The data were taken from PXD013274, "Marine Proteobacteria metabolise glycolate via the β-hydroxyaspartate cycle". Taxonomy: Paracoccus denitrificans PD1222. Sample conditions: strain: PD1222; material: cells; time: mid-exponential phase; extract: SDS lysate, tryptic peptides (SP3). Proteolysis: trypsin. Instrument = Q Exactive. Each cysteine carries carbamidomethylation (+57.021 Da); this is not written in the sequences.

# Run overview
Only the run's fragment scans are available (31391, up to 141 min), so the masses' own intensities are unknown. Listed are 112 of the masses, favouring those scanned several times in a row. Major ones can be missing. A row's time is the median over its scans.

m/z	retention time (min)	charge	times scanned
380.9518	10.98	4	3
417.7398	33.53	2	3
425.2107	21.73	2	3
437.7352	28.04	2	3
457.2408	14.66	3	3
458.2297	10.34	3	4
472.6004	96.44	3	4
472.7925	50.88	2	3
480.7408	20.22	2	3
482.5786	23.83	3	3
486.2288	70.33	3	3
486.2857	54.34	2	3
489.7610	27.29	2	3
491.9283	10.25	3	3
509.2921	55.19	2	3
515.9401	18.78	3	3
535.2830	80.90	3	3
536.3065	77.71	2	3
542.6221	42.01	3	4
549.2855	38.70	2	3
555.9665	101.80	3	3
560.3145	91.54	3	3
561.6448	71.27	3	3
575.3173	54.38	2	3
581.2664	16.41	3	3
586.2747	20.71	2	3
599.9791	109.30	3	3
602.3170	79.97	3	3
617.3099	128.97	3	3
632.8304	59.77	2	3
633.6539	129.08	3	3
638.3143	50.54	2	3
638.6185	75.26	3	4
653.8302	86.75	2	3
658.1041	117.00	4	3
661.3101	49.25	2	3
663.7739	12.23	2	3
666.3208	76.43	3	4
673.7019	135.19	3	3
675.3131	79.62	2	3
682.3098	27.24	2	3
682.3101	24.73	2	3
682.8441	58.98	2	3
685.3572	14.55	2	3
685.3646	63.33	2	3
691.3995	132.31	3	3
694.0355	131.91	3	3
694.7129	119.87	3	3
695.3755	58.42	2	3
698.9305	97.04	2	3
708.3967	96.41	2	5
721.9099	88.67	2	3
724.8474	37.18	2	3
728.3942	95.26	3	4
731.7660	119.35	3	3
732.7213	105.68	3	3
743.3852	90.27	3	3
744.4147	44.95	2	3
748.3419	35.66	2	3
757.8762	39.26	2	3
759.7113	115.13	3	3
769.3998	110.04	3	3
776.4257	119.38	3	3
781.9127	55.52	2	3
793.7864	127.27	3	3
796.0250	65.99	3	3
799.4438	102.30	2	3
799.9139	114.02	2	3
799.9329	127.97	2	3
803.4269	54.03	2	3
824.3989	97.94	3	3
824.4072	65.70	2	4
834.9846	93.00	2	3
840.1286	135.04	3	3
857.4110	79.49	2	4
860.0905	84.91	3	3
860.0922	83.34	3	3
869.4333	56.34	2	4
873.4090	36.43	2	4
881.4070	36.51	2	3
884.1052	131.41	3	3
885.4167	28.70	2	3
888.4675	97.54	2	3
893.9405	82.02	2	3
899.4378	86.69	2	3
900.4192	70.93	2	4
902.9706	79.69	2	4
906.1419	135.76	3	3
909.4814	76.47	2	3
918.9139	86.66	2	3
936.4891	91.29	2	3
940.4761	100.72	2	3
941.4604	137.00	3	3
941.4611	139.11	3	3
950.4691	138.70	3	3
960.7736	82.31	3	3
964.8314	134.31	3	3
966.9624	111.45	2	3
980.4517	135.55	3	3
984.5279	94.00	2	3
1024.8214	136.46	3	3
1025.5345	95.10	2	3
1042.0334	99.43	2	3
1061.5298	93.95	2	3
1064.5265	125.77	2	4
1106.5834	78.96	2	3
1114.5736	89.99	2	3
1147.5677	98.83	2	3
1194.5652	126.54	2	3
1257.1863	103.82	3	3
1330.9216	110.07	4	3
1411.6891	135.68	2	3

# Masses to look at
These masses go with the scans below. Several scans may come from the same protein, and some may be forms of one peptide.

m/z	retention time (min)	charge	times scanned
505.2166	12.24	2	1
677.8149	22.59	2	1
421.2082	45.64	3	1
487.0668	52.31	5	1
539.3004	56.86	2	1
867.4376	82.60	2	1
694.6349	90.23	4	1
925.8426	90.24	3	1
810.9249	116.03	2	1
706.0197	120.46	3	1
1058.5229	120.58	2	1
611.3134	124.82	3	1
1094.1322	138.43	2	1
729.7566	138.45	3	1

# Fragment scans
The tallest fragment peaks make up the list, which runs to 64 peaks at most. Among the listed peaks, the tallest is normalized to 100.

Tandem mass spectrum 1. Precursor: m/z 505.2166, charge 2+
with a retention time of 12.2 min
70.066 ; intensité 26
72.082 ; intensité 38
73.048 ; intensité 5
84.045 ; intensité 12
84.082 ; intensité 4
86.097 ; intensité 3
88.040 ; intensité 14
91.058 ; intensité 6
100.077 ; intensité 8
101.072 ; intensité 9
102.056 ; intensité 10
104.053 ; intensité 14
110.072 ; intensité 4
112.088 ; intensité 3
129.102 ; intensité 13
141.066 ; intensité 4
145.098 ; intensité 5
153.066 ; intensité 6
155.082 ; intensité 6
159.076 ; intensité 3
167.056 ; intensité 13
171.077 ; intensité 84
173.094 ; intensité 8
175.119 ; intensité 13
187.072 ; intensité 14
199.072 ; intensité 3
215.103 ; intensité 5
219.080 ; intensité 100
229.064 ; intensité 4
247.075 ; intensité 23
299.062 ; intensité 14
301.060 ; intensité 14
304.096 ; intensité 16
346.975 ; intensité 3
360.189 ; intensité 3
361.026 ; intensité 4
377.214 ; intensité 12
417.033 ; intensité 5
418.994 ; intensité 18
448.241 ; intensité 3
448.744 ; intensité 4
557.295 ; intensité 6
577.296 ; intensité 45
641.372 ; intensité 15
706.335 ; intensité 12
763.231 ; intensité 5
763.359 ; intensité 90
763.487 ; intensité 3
Ion assignments: imm(E-18) (84.045), a1 (88.040), imm(E) (102.056), imm(M) (104.053), imm(R-17) (112.088), internal GE-28 (159.076), y1 (175.119), internal GE (187.072), a2 (219.080), b2-18 (229.064), b2 (247.075), b3 (304.096), y3-17 (360.189), y3 (377.214), y5 (577.296), y6 (706.335), y7 (763.359)
Potential peptides:
1. DMGEAETTR: 99%
Source protein: GNAT family N-acetyltransferase (Pden_2129, A1B3X7)

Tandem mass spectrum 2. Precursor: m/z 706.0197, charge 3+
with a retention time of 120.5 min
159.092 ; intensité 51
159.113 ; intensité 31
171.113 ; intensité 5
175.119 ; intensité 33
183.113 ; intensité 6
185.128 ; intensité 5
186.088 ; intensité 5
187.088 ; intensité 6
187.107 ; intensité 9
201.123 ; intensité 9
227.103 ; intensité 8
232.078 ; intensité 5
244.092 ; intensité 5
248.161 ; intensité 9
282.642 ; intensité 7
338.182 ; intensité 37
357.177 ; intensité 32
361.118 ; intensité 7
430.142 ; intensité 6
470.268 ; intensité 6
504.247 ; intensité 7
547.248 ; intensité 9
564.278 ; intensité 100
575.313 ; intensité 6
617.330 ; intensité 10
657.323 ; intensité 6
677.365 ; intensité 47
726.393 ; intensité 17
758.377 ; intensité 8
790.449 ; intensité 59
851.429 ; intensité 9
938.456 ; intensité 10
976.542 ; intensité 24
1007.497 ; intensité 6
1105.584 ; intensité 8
Ion assignments: internal SV-28 (159.113), y1 (175.119), internal SV (187.107), a2 (201.123), internal PE (227.103), internal DQ (244.092), y4^2 (282.642), y2 (338.182), b3 (357.177), internal CAE (361.118), b4 (470.268), internal DQIF (504.247), y4-17 (547.248), y4 (564.278), b5 (617.330), y5 (677.365), y6 (790.449), y8 (976.542), y9 (1105.584)
Potential peptides:
1. LDQIFYCAESVLLPEYR: 99%
Source protein: GNAT family N-acetyltransferase (Pden_2129, A1B3X7)

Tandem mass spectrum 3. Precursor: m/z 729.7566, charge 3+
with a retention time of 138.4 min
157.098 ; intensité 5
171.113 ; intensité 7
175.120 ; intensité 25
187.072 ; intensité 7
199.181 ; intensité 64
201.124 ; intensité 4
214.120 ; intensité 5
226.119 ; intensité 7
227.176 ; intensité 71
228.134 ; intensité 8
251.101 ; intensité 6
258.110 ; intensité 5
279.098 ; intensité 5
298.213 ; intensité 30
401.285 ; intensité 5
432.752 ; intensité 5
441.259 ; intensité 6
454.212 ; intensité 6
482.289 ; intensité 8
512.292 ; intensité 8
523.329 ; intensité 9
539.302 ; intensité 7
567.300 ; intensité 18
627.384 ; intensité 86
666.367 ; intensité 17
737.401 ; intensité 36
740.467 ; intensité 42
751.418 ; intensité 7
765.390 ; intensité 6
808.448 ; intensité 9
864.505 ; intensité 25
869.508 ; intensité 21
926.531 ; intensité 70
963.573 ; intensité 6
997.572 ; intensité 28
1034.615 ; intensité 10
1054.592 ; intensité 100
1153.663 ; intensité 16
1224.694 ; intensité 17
Ion assignments: internal VG (157.098), internal VA (171.113), y1 (175.120), internal GE (187.072), a2 (199.181), internal APG (226.119), b2 (227.176), internal AVG (228.134), internal AGE (258.110), b3 (298.213), y3 (401.285), internal PGAPM (454.212), internal PMLVA (512.292), b6 (523.329), internal PGAPML (567.300), y5 (627.384), y6 (740.467), b8 (751.418), b9 (864.505), y7 (869.508), y8 (926.531), b10 (963.573), y9 (997.572), b11 (1034.615), y10 (1054.592), y11 (1153.663), y12 (1224.694)
Potential peptides:
1. IIAPGAPMLVAVGAGELPELIR: 99%
Source protein: Esterase/lipase-like protein (Pden_5100, A1BCB6)

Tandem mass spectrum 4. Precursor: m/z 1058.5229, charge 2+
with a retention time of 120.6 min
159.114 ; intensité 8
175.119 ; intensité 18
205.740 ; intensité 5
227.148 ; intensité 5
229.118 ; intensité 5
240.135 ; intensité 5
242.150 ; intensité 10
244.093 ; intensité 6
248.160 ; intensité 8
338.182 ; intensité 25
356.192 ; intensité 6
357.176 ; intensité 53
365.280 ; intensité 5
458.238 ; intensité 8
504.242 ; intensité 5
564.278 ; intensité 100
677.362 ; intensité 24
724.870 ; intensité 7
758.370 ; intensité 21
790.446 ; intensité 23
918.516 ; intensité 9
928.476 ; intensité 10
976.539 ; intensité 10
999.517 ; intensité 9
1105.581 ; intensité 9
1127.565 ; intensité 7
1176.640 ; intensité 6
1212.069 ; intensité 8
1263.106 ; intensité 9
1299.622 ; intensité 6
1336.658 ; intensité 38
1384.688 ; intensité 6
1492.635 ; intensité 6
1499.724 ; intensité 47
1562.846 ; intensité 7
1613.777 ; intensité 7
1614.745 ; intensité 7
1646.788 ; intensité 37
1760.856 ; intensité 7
Same neutral mass as scan 2, in a different charge state and at about the same time. Recurring here: scan 2's b3, y1, y2, y4, y5, y6, y8 and y9.
Ion assignments: y1 (175.119), b2 (229.118), internal QI (242.150), internal DQ (244.093), y2 (338.182), b3 (357.176), internal DQIF (504.242), y4 (564.278), y5 (677.362), y6 (790.446), y8 (976.539), y9 (1105.581), y11 (1336.658), y12 (1499.724), y13 (1646.788), b15-18 (1760.856)
Potential peptides:
1. LDQIFYCAESVLLPEYR: 99%
Source protein: GNAT family N-acetyltransferase (Pden_2129, A1B3X7)

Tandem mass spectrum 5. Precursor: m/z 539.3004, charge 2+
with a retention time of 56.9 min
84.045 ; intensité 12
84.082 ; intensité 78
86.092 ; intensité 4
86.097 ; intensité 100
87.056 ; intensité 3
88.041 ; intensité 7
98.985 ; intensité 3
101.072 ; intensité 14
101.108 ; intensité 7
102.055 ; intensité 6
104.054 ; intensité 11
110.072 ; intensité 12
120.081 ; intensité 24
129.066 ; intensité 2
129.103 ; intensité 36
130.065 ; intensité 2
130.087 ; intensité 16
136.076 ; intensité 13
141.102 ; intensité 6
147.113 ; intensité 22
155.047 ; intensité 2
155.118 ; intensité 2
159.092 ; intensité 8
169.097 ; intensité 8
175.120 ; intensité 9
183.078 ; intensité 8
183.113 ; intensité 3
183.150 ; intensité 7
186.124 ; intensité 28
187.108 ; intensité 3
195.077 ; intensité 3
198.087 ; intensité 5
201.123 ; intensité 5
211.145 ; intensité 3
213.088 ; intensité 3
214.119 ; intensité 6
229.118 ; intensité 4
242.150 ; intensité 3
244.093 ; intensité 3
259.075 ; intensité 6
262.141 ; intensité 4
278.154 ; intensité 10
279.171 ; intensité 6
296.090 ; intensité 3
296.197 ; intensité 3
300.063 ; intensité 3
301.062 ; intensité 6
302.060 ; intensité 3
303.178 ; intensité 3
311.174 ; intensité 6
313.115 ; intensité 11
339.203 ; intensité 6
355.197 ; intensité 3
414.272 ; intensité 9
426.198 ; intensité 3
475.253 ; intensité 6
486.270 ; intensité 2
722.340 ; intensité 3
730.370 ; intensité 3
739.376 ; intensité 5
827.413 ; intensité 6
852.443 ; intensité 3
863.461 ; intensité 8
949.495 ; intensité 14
Ion assignments: imm(Q-17) (84.045), imm(K-17) (84.082), imm(L/I) (86.097), imm(Q) (101.072), a1 (101.108), imm(M) (104.054), imm(F) (120.081), y1-18 (129.103), y1-17 (130.087), y1 (147.113), imm(W) (159.092), y2 (278.154), internal PLQ (339.203), y7^2 (475.253), internal PLQF (486.270), y5-17 (722.340), y6 (852.443), y7 (949.495)
Potential peptides:
1. KPLQFWMK: 99%
Source protein: GNAT family N-acetyltransferase (Pden_2129, A1B3X7)

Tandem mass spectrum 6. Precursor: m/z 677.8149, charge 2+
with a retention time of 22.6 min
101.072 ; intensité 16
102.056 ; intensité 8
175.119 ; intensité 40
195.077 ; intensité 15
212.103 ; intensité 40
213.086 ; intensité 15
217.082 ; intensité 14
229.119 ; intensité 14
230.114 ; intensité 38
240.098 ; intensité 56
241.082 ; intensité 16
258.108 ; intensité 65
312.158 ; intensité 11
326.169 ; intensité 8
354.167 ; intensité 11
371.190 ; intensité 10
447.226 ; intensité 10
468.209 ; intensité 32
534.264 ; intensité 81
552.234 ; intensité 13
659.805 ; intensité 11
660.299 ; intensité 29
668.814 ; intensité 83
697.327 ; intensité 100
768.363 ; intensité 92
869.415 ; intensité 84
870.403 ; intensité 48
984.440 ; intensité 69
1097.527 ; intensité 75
Ion assignments: a1 (101.072), imm(E) (102.056), y1 (175.119), internal DT (217.082), internal LD (229.119), a2 (230.114), b2-18 (240.098), b2-17 (241.082), b2 (258.108), b3-17 (354.167), b3 (371.190), y4 (447.226), b4-18 (468.209), y5 (534.264), precursor-18^2 (668.814), y6 (697.327), y7 (768.363), y8 (869.415), y9 (984.440), y10 (1097.527)
Potential peptides:
1. QELDTAYSNTGR: 99%
Source protein: Esterase/lipase-like protein (Pden_5100, A1BCB6)

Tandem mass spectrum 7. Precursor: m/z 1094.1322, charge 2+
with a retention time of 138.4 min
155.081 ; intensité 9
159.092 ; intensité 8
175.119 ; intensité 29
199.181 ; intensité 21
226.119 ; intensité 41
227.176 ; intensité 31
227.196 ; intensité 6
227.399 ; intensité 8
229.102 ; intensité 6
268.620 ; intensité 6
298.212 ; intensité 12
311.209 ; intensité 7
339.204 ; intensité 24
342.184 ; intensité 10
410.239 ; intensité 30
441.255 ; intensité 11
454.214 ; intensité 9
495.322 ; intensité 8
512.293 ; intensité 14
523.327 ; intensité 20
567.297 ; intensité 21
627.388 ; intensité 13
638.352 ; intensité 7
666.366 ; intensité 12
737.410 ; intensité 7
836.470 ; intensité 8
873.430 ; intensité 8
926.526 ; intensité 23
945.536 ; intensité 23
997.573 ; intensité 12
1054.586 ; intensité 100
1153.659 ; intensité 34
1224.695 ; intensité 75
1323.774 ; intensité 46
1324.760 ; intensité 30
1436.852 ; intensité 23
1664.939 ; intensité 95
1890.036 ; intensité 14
The same neutral mass as scan 3, at another charge and at about the same time. The peaks in common include that scan's b6, y1, y5, y8, y9, y10, y11 and y12.
Ion assignments: internal PG (155.081), y1 (175.119), a2 (199.181), internal APG (226.119), b2 (227.176), internal PM (229.102), b3 (298.212), internal IAPG (339.204), internal PML (342.184), internal PMLV (441.255), internal PGAPM (454.214), internal PMLVA (512.293), b6 (523.327), internal PGAPML (567.297), y5 (627.388), y8 (926.526), y19^2 (945.536), y9 (997.573), y10 (1054.586), y11 (1153.659), y12 (1224.695), y13 (1323.774), y14 (1436.852), y16 (1664.939), y19 (1890.036)
Potential peptides:
1. IIAPGAPMLVAVGAGELPELIR: 99%
Source protein: Esterase/lipase-like protein (Pden_5100, A1BCB6)

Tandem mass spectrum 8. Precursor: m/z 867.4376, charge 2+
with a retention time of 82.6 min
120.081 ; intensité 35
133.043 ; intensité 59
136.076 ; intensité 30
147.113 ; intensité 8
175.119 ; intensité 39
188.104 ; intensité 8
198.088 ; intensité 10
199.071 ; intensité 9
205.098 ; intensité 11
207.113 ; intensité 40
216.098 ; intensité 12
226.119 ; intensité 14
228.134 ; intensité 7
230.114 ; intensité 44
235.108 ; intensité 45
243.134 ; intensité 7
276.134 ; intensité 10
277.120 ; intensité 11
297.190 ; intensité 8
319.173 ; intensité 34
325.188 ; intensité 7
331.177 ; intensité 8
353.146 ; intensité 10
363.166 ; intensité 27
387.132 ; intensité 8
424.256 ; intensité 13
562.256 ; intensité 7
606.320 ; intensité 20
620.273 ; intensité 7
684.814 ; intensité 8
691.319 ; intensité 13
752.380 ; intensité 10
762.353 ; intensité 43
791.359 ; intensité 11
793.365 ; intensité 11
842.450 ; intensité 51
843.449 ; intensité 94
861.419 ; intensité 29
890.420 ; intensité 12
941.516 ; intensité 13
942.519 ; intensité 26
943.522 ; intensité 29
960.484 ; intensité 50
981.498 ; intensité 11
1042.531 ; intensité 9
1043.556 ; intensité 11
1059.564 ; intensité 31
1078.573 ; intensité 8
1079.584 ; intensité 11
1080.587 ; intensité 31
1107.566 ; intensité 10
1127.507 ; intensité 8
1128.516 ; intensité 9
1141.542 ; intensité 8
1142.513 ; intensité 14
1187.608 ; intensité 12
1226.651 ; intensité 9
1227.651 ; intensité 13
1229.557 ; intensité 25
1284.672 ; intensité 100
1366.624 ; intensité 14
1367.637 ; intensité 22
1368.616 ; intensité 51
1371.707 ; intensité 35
Ion assignments: imm(Y) (136.076), y1 (175.119), a2 (207.113), internal PGA (226.119), internal GAV (228.134), b2 (235.108), y3 (319.173), internal PGAV (325.188), b3 (363.166), internal PGAVV (424.256), y5 (620.273), y6 (691.319), y7 (762.353), y8 (861.419), y9 (960.484), y10-17 (1042.531), b11 (1043.556), y10 (1059.564), y12 (1187.608), y13 (1284.672), y14 (1371.707)
Potential peptides:
1. AYQSPGAVVVAAWDGSR: 99%
Source protein: GNAT family N-acetyltransferase (Pden_2129, A1B3X7)

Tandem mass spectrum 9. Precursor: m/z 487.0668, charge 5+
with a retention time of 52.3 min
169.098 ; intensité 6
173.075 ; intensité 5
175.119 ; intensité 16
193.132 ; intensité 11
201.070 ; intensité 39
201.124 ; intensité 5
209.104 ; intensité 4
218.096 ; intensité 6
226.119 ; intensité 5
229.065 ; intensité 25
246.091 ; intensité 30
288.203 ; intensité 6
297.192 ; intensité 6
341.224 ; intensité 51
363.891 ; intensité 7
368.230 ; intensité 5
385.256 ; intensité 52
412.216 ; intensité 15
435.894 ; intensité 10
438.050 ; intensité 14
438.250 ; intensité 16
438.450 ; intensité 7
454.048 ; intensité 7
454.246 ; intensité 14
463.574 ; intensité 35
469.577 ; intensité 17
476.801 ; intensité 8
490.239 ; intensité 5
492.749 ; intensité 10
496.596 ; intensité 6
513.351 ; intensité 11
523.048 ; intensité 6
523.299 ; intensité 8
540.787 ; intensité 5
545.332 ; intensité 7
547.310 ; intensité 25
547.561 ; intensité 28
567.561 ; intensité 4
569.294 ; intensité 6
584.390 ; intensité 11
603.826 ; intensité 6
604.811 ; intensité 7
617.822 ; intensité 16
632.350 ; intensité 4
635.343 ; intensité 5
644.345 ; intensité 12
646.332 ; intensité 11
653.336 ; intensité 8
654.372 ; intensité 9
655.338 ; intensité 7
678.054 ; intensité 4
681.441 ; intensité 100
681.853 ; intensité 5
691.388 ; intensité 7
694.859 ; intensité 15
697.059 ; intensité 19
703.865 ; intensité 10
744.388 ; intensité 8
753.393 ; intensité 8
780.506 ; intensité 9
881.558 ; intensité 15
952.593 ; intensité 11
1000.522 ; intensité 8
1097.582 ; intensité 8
Ion assignments: internal PA (169.098), y1 (175.119), y3^2 (193.132), internal TV (201.124), internal HA (209.104), a2 (218.096), internal PGA (226.119), b2-17 (229.065), b2 (246.091), y2 (288.203), internal PAK (297.192), y6^2 (341.224), y10^3 (363.891), y3-17 (368.230), y3 (385.256), y21^5 (438.050), y21^5 13C (438.250), y21^5 13C2 (438.450), y9^2 (476.801), y4 (513.351), y10^2 (545.332), y5 (584.390), y18^3 (654.372), y19^3 (678.054), y6 (681.441), y20^3 (697.059), y7 (780.506), y8 (881.558), y9 (952.593)
Potential peptides:
1. MNPGAAFRPGETIHATVPAKPIR: 99%
Source protein: ErfK/YbiS/YcfS/YnhG family protein (Pden_2106, A1B3V4)

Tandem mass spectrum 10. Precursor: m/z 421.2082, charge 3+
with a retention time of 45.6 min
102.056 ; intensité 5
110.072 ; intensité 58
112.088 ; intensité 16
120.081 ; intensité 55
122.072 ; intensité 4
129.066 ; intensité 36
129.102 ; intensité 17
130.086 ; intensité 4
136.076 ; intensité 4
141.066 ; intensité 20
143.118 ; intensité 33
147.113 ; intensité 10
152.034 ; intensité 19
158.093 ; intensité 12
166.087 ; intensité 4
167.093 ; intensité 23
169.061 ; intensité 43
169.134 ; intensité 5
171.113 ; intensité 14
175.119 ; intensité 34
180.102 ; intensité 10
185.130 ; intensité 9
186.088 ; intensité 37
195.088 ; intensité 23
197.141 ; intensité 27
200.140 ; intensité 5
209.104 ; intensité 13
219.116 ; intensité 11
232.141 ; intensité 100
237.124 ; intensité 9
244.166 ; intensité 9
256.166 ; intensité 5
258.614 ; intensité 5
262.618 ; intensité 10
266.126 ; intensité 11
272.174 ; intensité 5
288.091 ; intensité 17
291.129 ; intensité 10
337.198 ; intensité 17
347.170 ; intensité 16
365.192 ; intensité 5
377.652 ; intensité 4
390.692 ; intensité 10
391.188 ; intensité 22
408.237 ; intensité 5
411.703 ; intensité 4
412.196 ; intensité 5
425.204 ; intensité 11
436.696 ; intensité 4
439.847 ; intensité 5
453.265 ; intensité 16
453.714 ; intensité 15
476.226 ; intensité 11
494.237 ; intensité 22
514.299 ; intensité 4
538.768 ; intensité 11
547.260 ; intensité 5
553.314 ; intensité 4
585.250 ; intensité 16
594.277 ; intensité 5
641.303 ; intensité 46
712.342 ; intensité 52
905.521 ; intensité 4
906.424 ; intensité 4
Ion assignments: imm(H) (110.072), imm(R-17) (112.088), imm(F) (120.081), internal GL-28 (143.118), a2 (158.093), internal GH-28 (167.093), b2-17 (169.061), internal GL (171.113), y1 (175.119), b2 (186.088), internal GH (195.088), internal HA (209.104), y2 (232.141), internal GHA (266.126), y3 (347.170), internal GLGH (365.192), y7^2 (425.204), y8^2 (453.714), y4-18 (476.226), y4 (494.237), y10^2 (538.768), y5 (641.303), y6 (712.342), y8 (906.424)
Potential peptides:
1. GQGLGHAFFDGR: 99%
Source protein: GNAT family N-acetyltransferase (Pden_2129, A1B3X7)

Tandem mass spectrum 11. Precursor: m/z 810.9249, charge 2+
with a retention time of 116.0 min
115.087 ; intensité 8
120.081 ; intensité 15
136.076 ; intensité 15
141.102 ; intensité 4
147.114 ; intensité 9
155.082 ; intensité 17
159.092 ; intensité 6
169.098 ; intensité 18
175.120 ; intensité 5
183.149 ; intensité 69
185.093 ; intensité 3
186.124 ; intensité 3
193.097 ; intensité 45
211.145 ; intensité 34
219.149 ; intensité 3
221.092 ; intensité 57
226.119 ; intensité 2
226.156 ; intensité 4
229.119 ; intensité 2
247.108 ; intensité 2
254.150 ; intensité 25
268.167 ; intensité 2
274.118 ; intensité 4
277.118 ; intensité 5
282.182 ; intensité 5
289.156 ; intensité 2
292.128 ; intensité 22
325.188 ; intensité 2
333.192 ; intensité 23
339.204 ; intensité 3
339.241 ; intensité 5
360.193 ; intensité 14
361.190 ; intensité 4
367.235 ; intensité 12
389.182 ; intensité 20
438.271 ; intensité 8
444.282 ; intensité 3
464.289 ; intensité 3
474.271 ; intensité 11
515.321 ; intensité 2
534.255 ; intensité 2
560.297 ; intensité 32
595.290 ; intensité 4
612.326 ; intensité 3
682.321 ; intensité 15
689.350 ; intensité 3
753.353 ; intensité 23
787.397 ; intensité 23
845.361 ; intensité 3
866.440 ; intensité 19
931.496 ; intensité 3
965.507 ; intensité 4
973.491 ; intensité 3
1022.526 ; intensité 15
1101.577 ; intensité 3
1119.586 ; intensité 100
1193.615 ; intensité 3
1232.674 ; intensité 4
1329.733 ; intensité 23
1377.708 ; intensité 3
Ion assignments: imm(F) (120.081), imm(Y) (136.076), internal AP-28 (141.102), y1 (147.114), internal PG (155.082), imm(W) (159.092), internal AP (169.098), internal PL-28 (183.149), a2 (193.097), internal PL (211.145), b2 (221.092), internal PGV (254.150), internal LPG (268.167), b3-18 (274.118), internal APL (282.182), b3 (292.128), y2 (333.192), a4 (361.190), internal LPGV (367.235), b4 (389.182), internal PGVIA (438.271), internal PLPGV (464.289), y10^2 (560.297), y4 (595.290), y5 (682.321), y6 (753.353), y7 (866.440), y8 (965.507), y9 (1022.526), y10-18 (1101.577), y10 (1119.586), y11 (1232.674), y12 (1329.733)
Potential peptides:
1. GYAPLPGVIASFDWK: 99%
Source protein: GNAT family N-acetyltransferase (Pden_2129, A1B3X7)

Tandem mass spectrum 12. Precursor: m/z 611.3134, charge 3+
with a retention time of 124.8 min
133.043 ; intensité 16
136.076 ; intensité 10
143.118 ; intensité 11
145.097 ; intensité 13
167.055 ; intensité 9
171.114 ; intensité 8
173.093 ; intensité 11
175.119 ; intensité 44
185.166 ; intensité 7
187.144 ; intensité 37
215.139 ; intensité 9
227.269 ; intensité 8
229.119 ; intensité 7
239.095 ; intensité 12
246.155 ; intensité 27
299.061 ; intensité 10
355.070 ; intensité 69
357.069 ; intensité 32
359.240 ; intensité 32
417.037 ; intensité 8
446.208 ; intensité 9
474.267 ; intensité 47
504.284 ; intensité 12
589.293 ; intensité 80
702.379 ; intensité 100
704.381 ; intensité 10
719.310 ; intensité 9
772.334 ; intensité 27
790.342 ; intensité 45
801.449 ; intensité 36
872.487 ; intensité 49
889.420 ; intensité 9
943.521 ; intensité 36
Ion assignments: imm(C(cam)) (133.043), internal AV-28 (143.118), a2 (145.097), internal AV (171.114), b2 (173.093), y1 (175.119), internal LT-28 (187.144), internal LT (215.139), internal LD (229.119), y2 (246.155), y3 (359.240), b4 (446.208), y4 (474.267), y5 (589.293), y6 (702.379), b7 (719.310), b8-18 (772.334), b8 (790.342), y7 (801.449), y8 (872.487), b9 (889.420), y9 (943.521)
Potential peptides:
1. TACLTGDAVAAVLDDLAR: 99%
Source protein: GNAT family N-acetyltransferase (Pden_2129, A1B3X7)

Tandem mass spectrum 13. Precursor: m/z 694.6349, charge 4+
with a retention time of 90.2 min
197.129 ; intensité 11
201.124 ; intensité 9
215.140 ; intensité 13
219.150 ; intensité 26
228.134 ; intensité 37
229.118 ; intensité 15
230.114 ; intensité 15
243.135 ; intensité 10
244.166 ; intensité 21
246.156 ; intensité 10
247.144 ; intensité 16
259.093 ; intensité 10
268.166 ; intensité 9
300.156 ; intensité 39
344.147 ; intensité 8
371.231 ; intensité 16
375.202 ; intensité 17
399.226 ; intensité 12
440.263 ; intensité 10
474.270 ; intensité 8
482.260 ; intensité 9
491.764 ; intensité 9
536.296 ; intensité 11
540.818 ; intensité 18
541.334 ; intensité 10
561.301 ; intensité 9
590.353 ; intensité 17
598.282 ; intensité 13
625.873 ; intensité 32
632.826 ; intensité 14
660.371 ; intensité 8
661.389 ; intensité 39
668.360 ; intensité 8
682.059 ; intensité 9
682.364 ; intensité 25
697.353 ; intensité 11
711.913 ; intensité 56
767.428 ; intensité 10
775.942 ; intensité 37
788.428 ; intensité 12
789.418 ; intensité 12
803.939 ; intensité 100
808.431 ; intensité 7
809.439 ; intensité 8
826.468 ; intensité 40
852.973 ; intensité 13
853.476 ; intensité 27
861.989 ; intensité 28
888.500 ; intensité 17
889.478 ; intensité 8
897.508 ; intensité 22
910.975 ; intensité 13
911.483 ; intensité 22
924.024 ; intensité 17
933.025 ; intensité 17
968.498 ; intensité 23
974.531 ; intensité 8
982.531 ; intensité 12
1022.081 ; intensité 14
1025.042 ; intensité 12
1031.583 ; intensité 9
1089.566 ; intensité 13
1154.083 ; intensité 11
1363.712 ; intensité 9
Ion assignments: internal PV (197.129), internal VT (201.124), internal TQ (230.114), y2 (246.156), internal PVA (268.166), b3 (300.156), a4 (371.231), b4 (399.226), y4 (440.263), b5-18 (482.260), y11^2 (540.818), y12^2 (590.353), y13^2 (625.873), y14^2 (661.389), b8-18 (697.353), y15^2 (711.913), y16-17^2 (767.428), y16^2 (775.942), y17^2 (826.468), y18-18^2 (852.973), y18-17^2 (853.476), y18^2 (861.989), y19-18^2 (888.500), y19^2 (897.508), b10 (911.483), y20-18^2 (924.024), y20^2 (933.025), b11 (982.531), y22-18^2 (1022.081)
Potential peptides:
1. IADVTGASPVAAATQTAAVAAIAGTRPPAR: 90%
Source protein: ErfK/YbiS/YcfS/YnhG family protein (Pden_2106, A1B3V4)

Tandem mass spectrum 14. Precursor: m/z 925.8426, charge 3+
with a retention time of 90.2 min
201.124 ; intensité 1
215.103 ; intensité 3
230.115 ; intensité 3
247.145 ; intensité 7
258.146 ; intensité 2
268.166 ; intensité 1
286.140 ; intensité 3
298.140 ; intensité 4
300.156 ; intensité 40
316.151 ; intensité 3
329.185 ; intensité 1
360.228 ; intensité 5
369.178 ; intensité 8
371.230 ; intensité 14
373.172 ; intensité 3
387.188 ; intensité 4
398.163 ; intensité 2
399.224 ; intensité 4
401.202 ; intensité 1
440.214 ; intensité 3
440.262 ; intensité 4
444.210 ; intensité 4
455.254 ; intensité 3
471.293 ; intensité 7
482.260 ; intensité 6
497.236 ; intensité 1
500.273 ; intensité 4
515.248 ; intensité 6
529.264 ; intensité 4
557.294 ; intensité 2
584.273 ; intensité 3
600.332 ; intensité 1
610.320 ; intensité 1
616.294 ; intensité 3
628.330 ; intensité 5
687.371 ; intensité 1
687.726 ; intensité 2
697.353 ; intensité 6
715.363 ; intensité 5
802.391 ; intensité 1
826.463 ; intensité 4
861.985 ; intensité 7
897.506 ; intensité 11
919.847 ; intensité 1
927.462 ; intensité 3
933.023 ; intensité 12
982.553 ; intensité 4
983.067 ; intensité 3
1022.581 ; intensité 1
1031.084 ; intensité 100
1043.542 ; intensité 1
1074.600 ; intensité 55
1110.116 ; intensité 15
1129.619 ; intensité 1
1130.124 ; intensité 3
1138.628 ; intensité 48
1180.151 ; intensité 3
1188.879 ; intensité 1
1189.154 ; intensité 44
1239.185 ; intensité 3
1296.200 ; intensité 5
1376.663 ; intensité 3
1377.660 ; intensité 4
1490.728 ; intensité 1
The same neutral mass as scan 13, at another charge and at about the same time. Recurring here: that scan's b3, b4, y4, y17^2, y18^2, y19^2 and y20^2.
Ion assignments: internal VT (201.124), internal DV (215.103), internal TQ (230.115), internal VTG (258.146), internal PVA (268.166), internal ADV (286.140), internal DVT-18 (298.140), b3 (300.156), internal DVT (316.151), internal VTGA (329.185), a4 (371.230), internal DVTG (373.172), internal ADVT (387.188), b4 (399.224), y4 (440.262), b5-18 (482.260), b5 (500.273), b6 (557.294), a7 (600.332), b7-18 (610.320), b7 (628.330), a8 (687.371), b8-18 (697.353), b8 (715.363), y17^2 (826.463), y18^2 (861.985), y19^2 (897.506), precursor-18^3 (919.847), y20^2 (933.023), y21^2 (982.553), y22^2 (1031.084), y23^2 (1074.600), y24^2 (1110.116), y25-18^2 (1129.619), y25-17^2 (1130.124), y25^2 (1138.628), y26-18^2 (1180.151), y26^2 (1189.154), y28^2 (1296.200)
Potential peptides:
1. IADVTGASPVAAATQTAAVAAIAGTRPPAR: 90%
Source protein: ErfK/YbiS/YcfS/YnhG family protein (Pden_2106, A1B3V4)

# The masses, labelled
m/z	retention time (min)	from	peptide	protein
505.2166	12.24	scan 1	DMGEAETTR	GNAT family N-acetyltransferase (A1B3X7)
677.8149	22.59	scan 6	QELDTAYSNTGR	Esterase/lipase-like protein (A1BCB6)
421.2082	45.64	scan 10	GQGLGHAFFDGR	GNAT family N-acetyltransferase (A1B3X7)
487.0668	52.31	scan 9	MNPGAAFRPGETIHATVPAKPIR	ErfK/YbiS/YcfS/YnhG family protein (A1B3V4)
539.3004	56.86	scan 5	KPLQFWMK	GNAT family N-acetyltransferase (A1B3X7)
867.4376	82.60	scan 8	AYQSPGAVVVAAWDGSR	GNAT family N-acetyltransferase (A1B3X7)
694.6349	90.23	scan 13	IADVTGASPVAAATQTAAVAAIAGTRPPAR	ErfK/YbiS/YcfS/YnhG family protein (A1B3V4)
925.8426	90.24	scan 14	IADVTGASPVAAATQTAAVAAIAGTRPPAR	ErfK/YbiS/YcfS/YnhG family protein (A1B3V4)
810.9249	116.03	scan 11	GYAPLPGVIASFDWK	GNAT family N-acetyltransferase (A1B3X7)
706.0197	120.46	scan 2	LDQIFYCAESVLLPEYR	GNAT family N-acetyltransferase (A1B3X7)
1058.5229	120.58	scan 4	LDQIFYCAESVLLPEYR	GNAT family N-acetyltransferase (A1B3X7)
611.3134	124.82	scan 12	TACLTGDAVAAVLDDLAR	GNAT family N-acetyltransferase (A1B3X7)
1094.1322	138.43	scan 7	IIAPGAPMLVAVGAGELPELIR	Esterase/lipase-like protein (A1BCB6)
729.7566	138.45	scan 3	IIAPGAPMLVAVGAGELPELIR	Esterase/lipase-like protein (A1BCB6)

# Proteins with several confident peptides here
- Scans 1, 2, 4, 5, 8, 10, 11 and 12: 7 peptides of GNAT family N-acetyltransferase (Pden_2129, A1B3X7). These scans cover residues 4-21, 47-63, 91-119 and 160-191 of its 193 residues.
- Scans 3, 6 and 7: 2 peptides of Esterase/lipase-like protein (Pden_5100, A1BCB6). These scans cover residues 12-23 and 200-221 of its 272 residues.
- Scans 9, 13 and 14: 2 peptides of ErfK/YbiS/YcfS/YnhG family protein (Pden_2106, A1B3V4). These scans cover residues 194-216 and 360-389 of its 493 residues.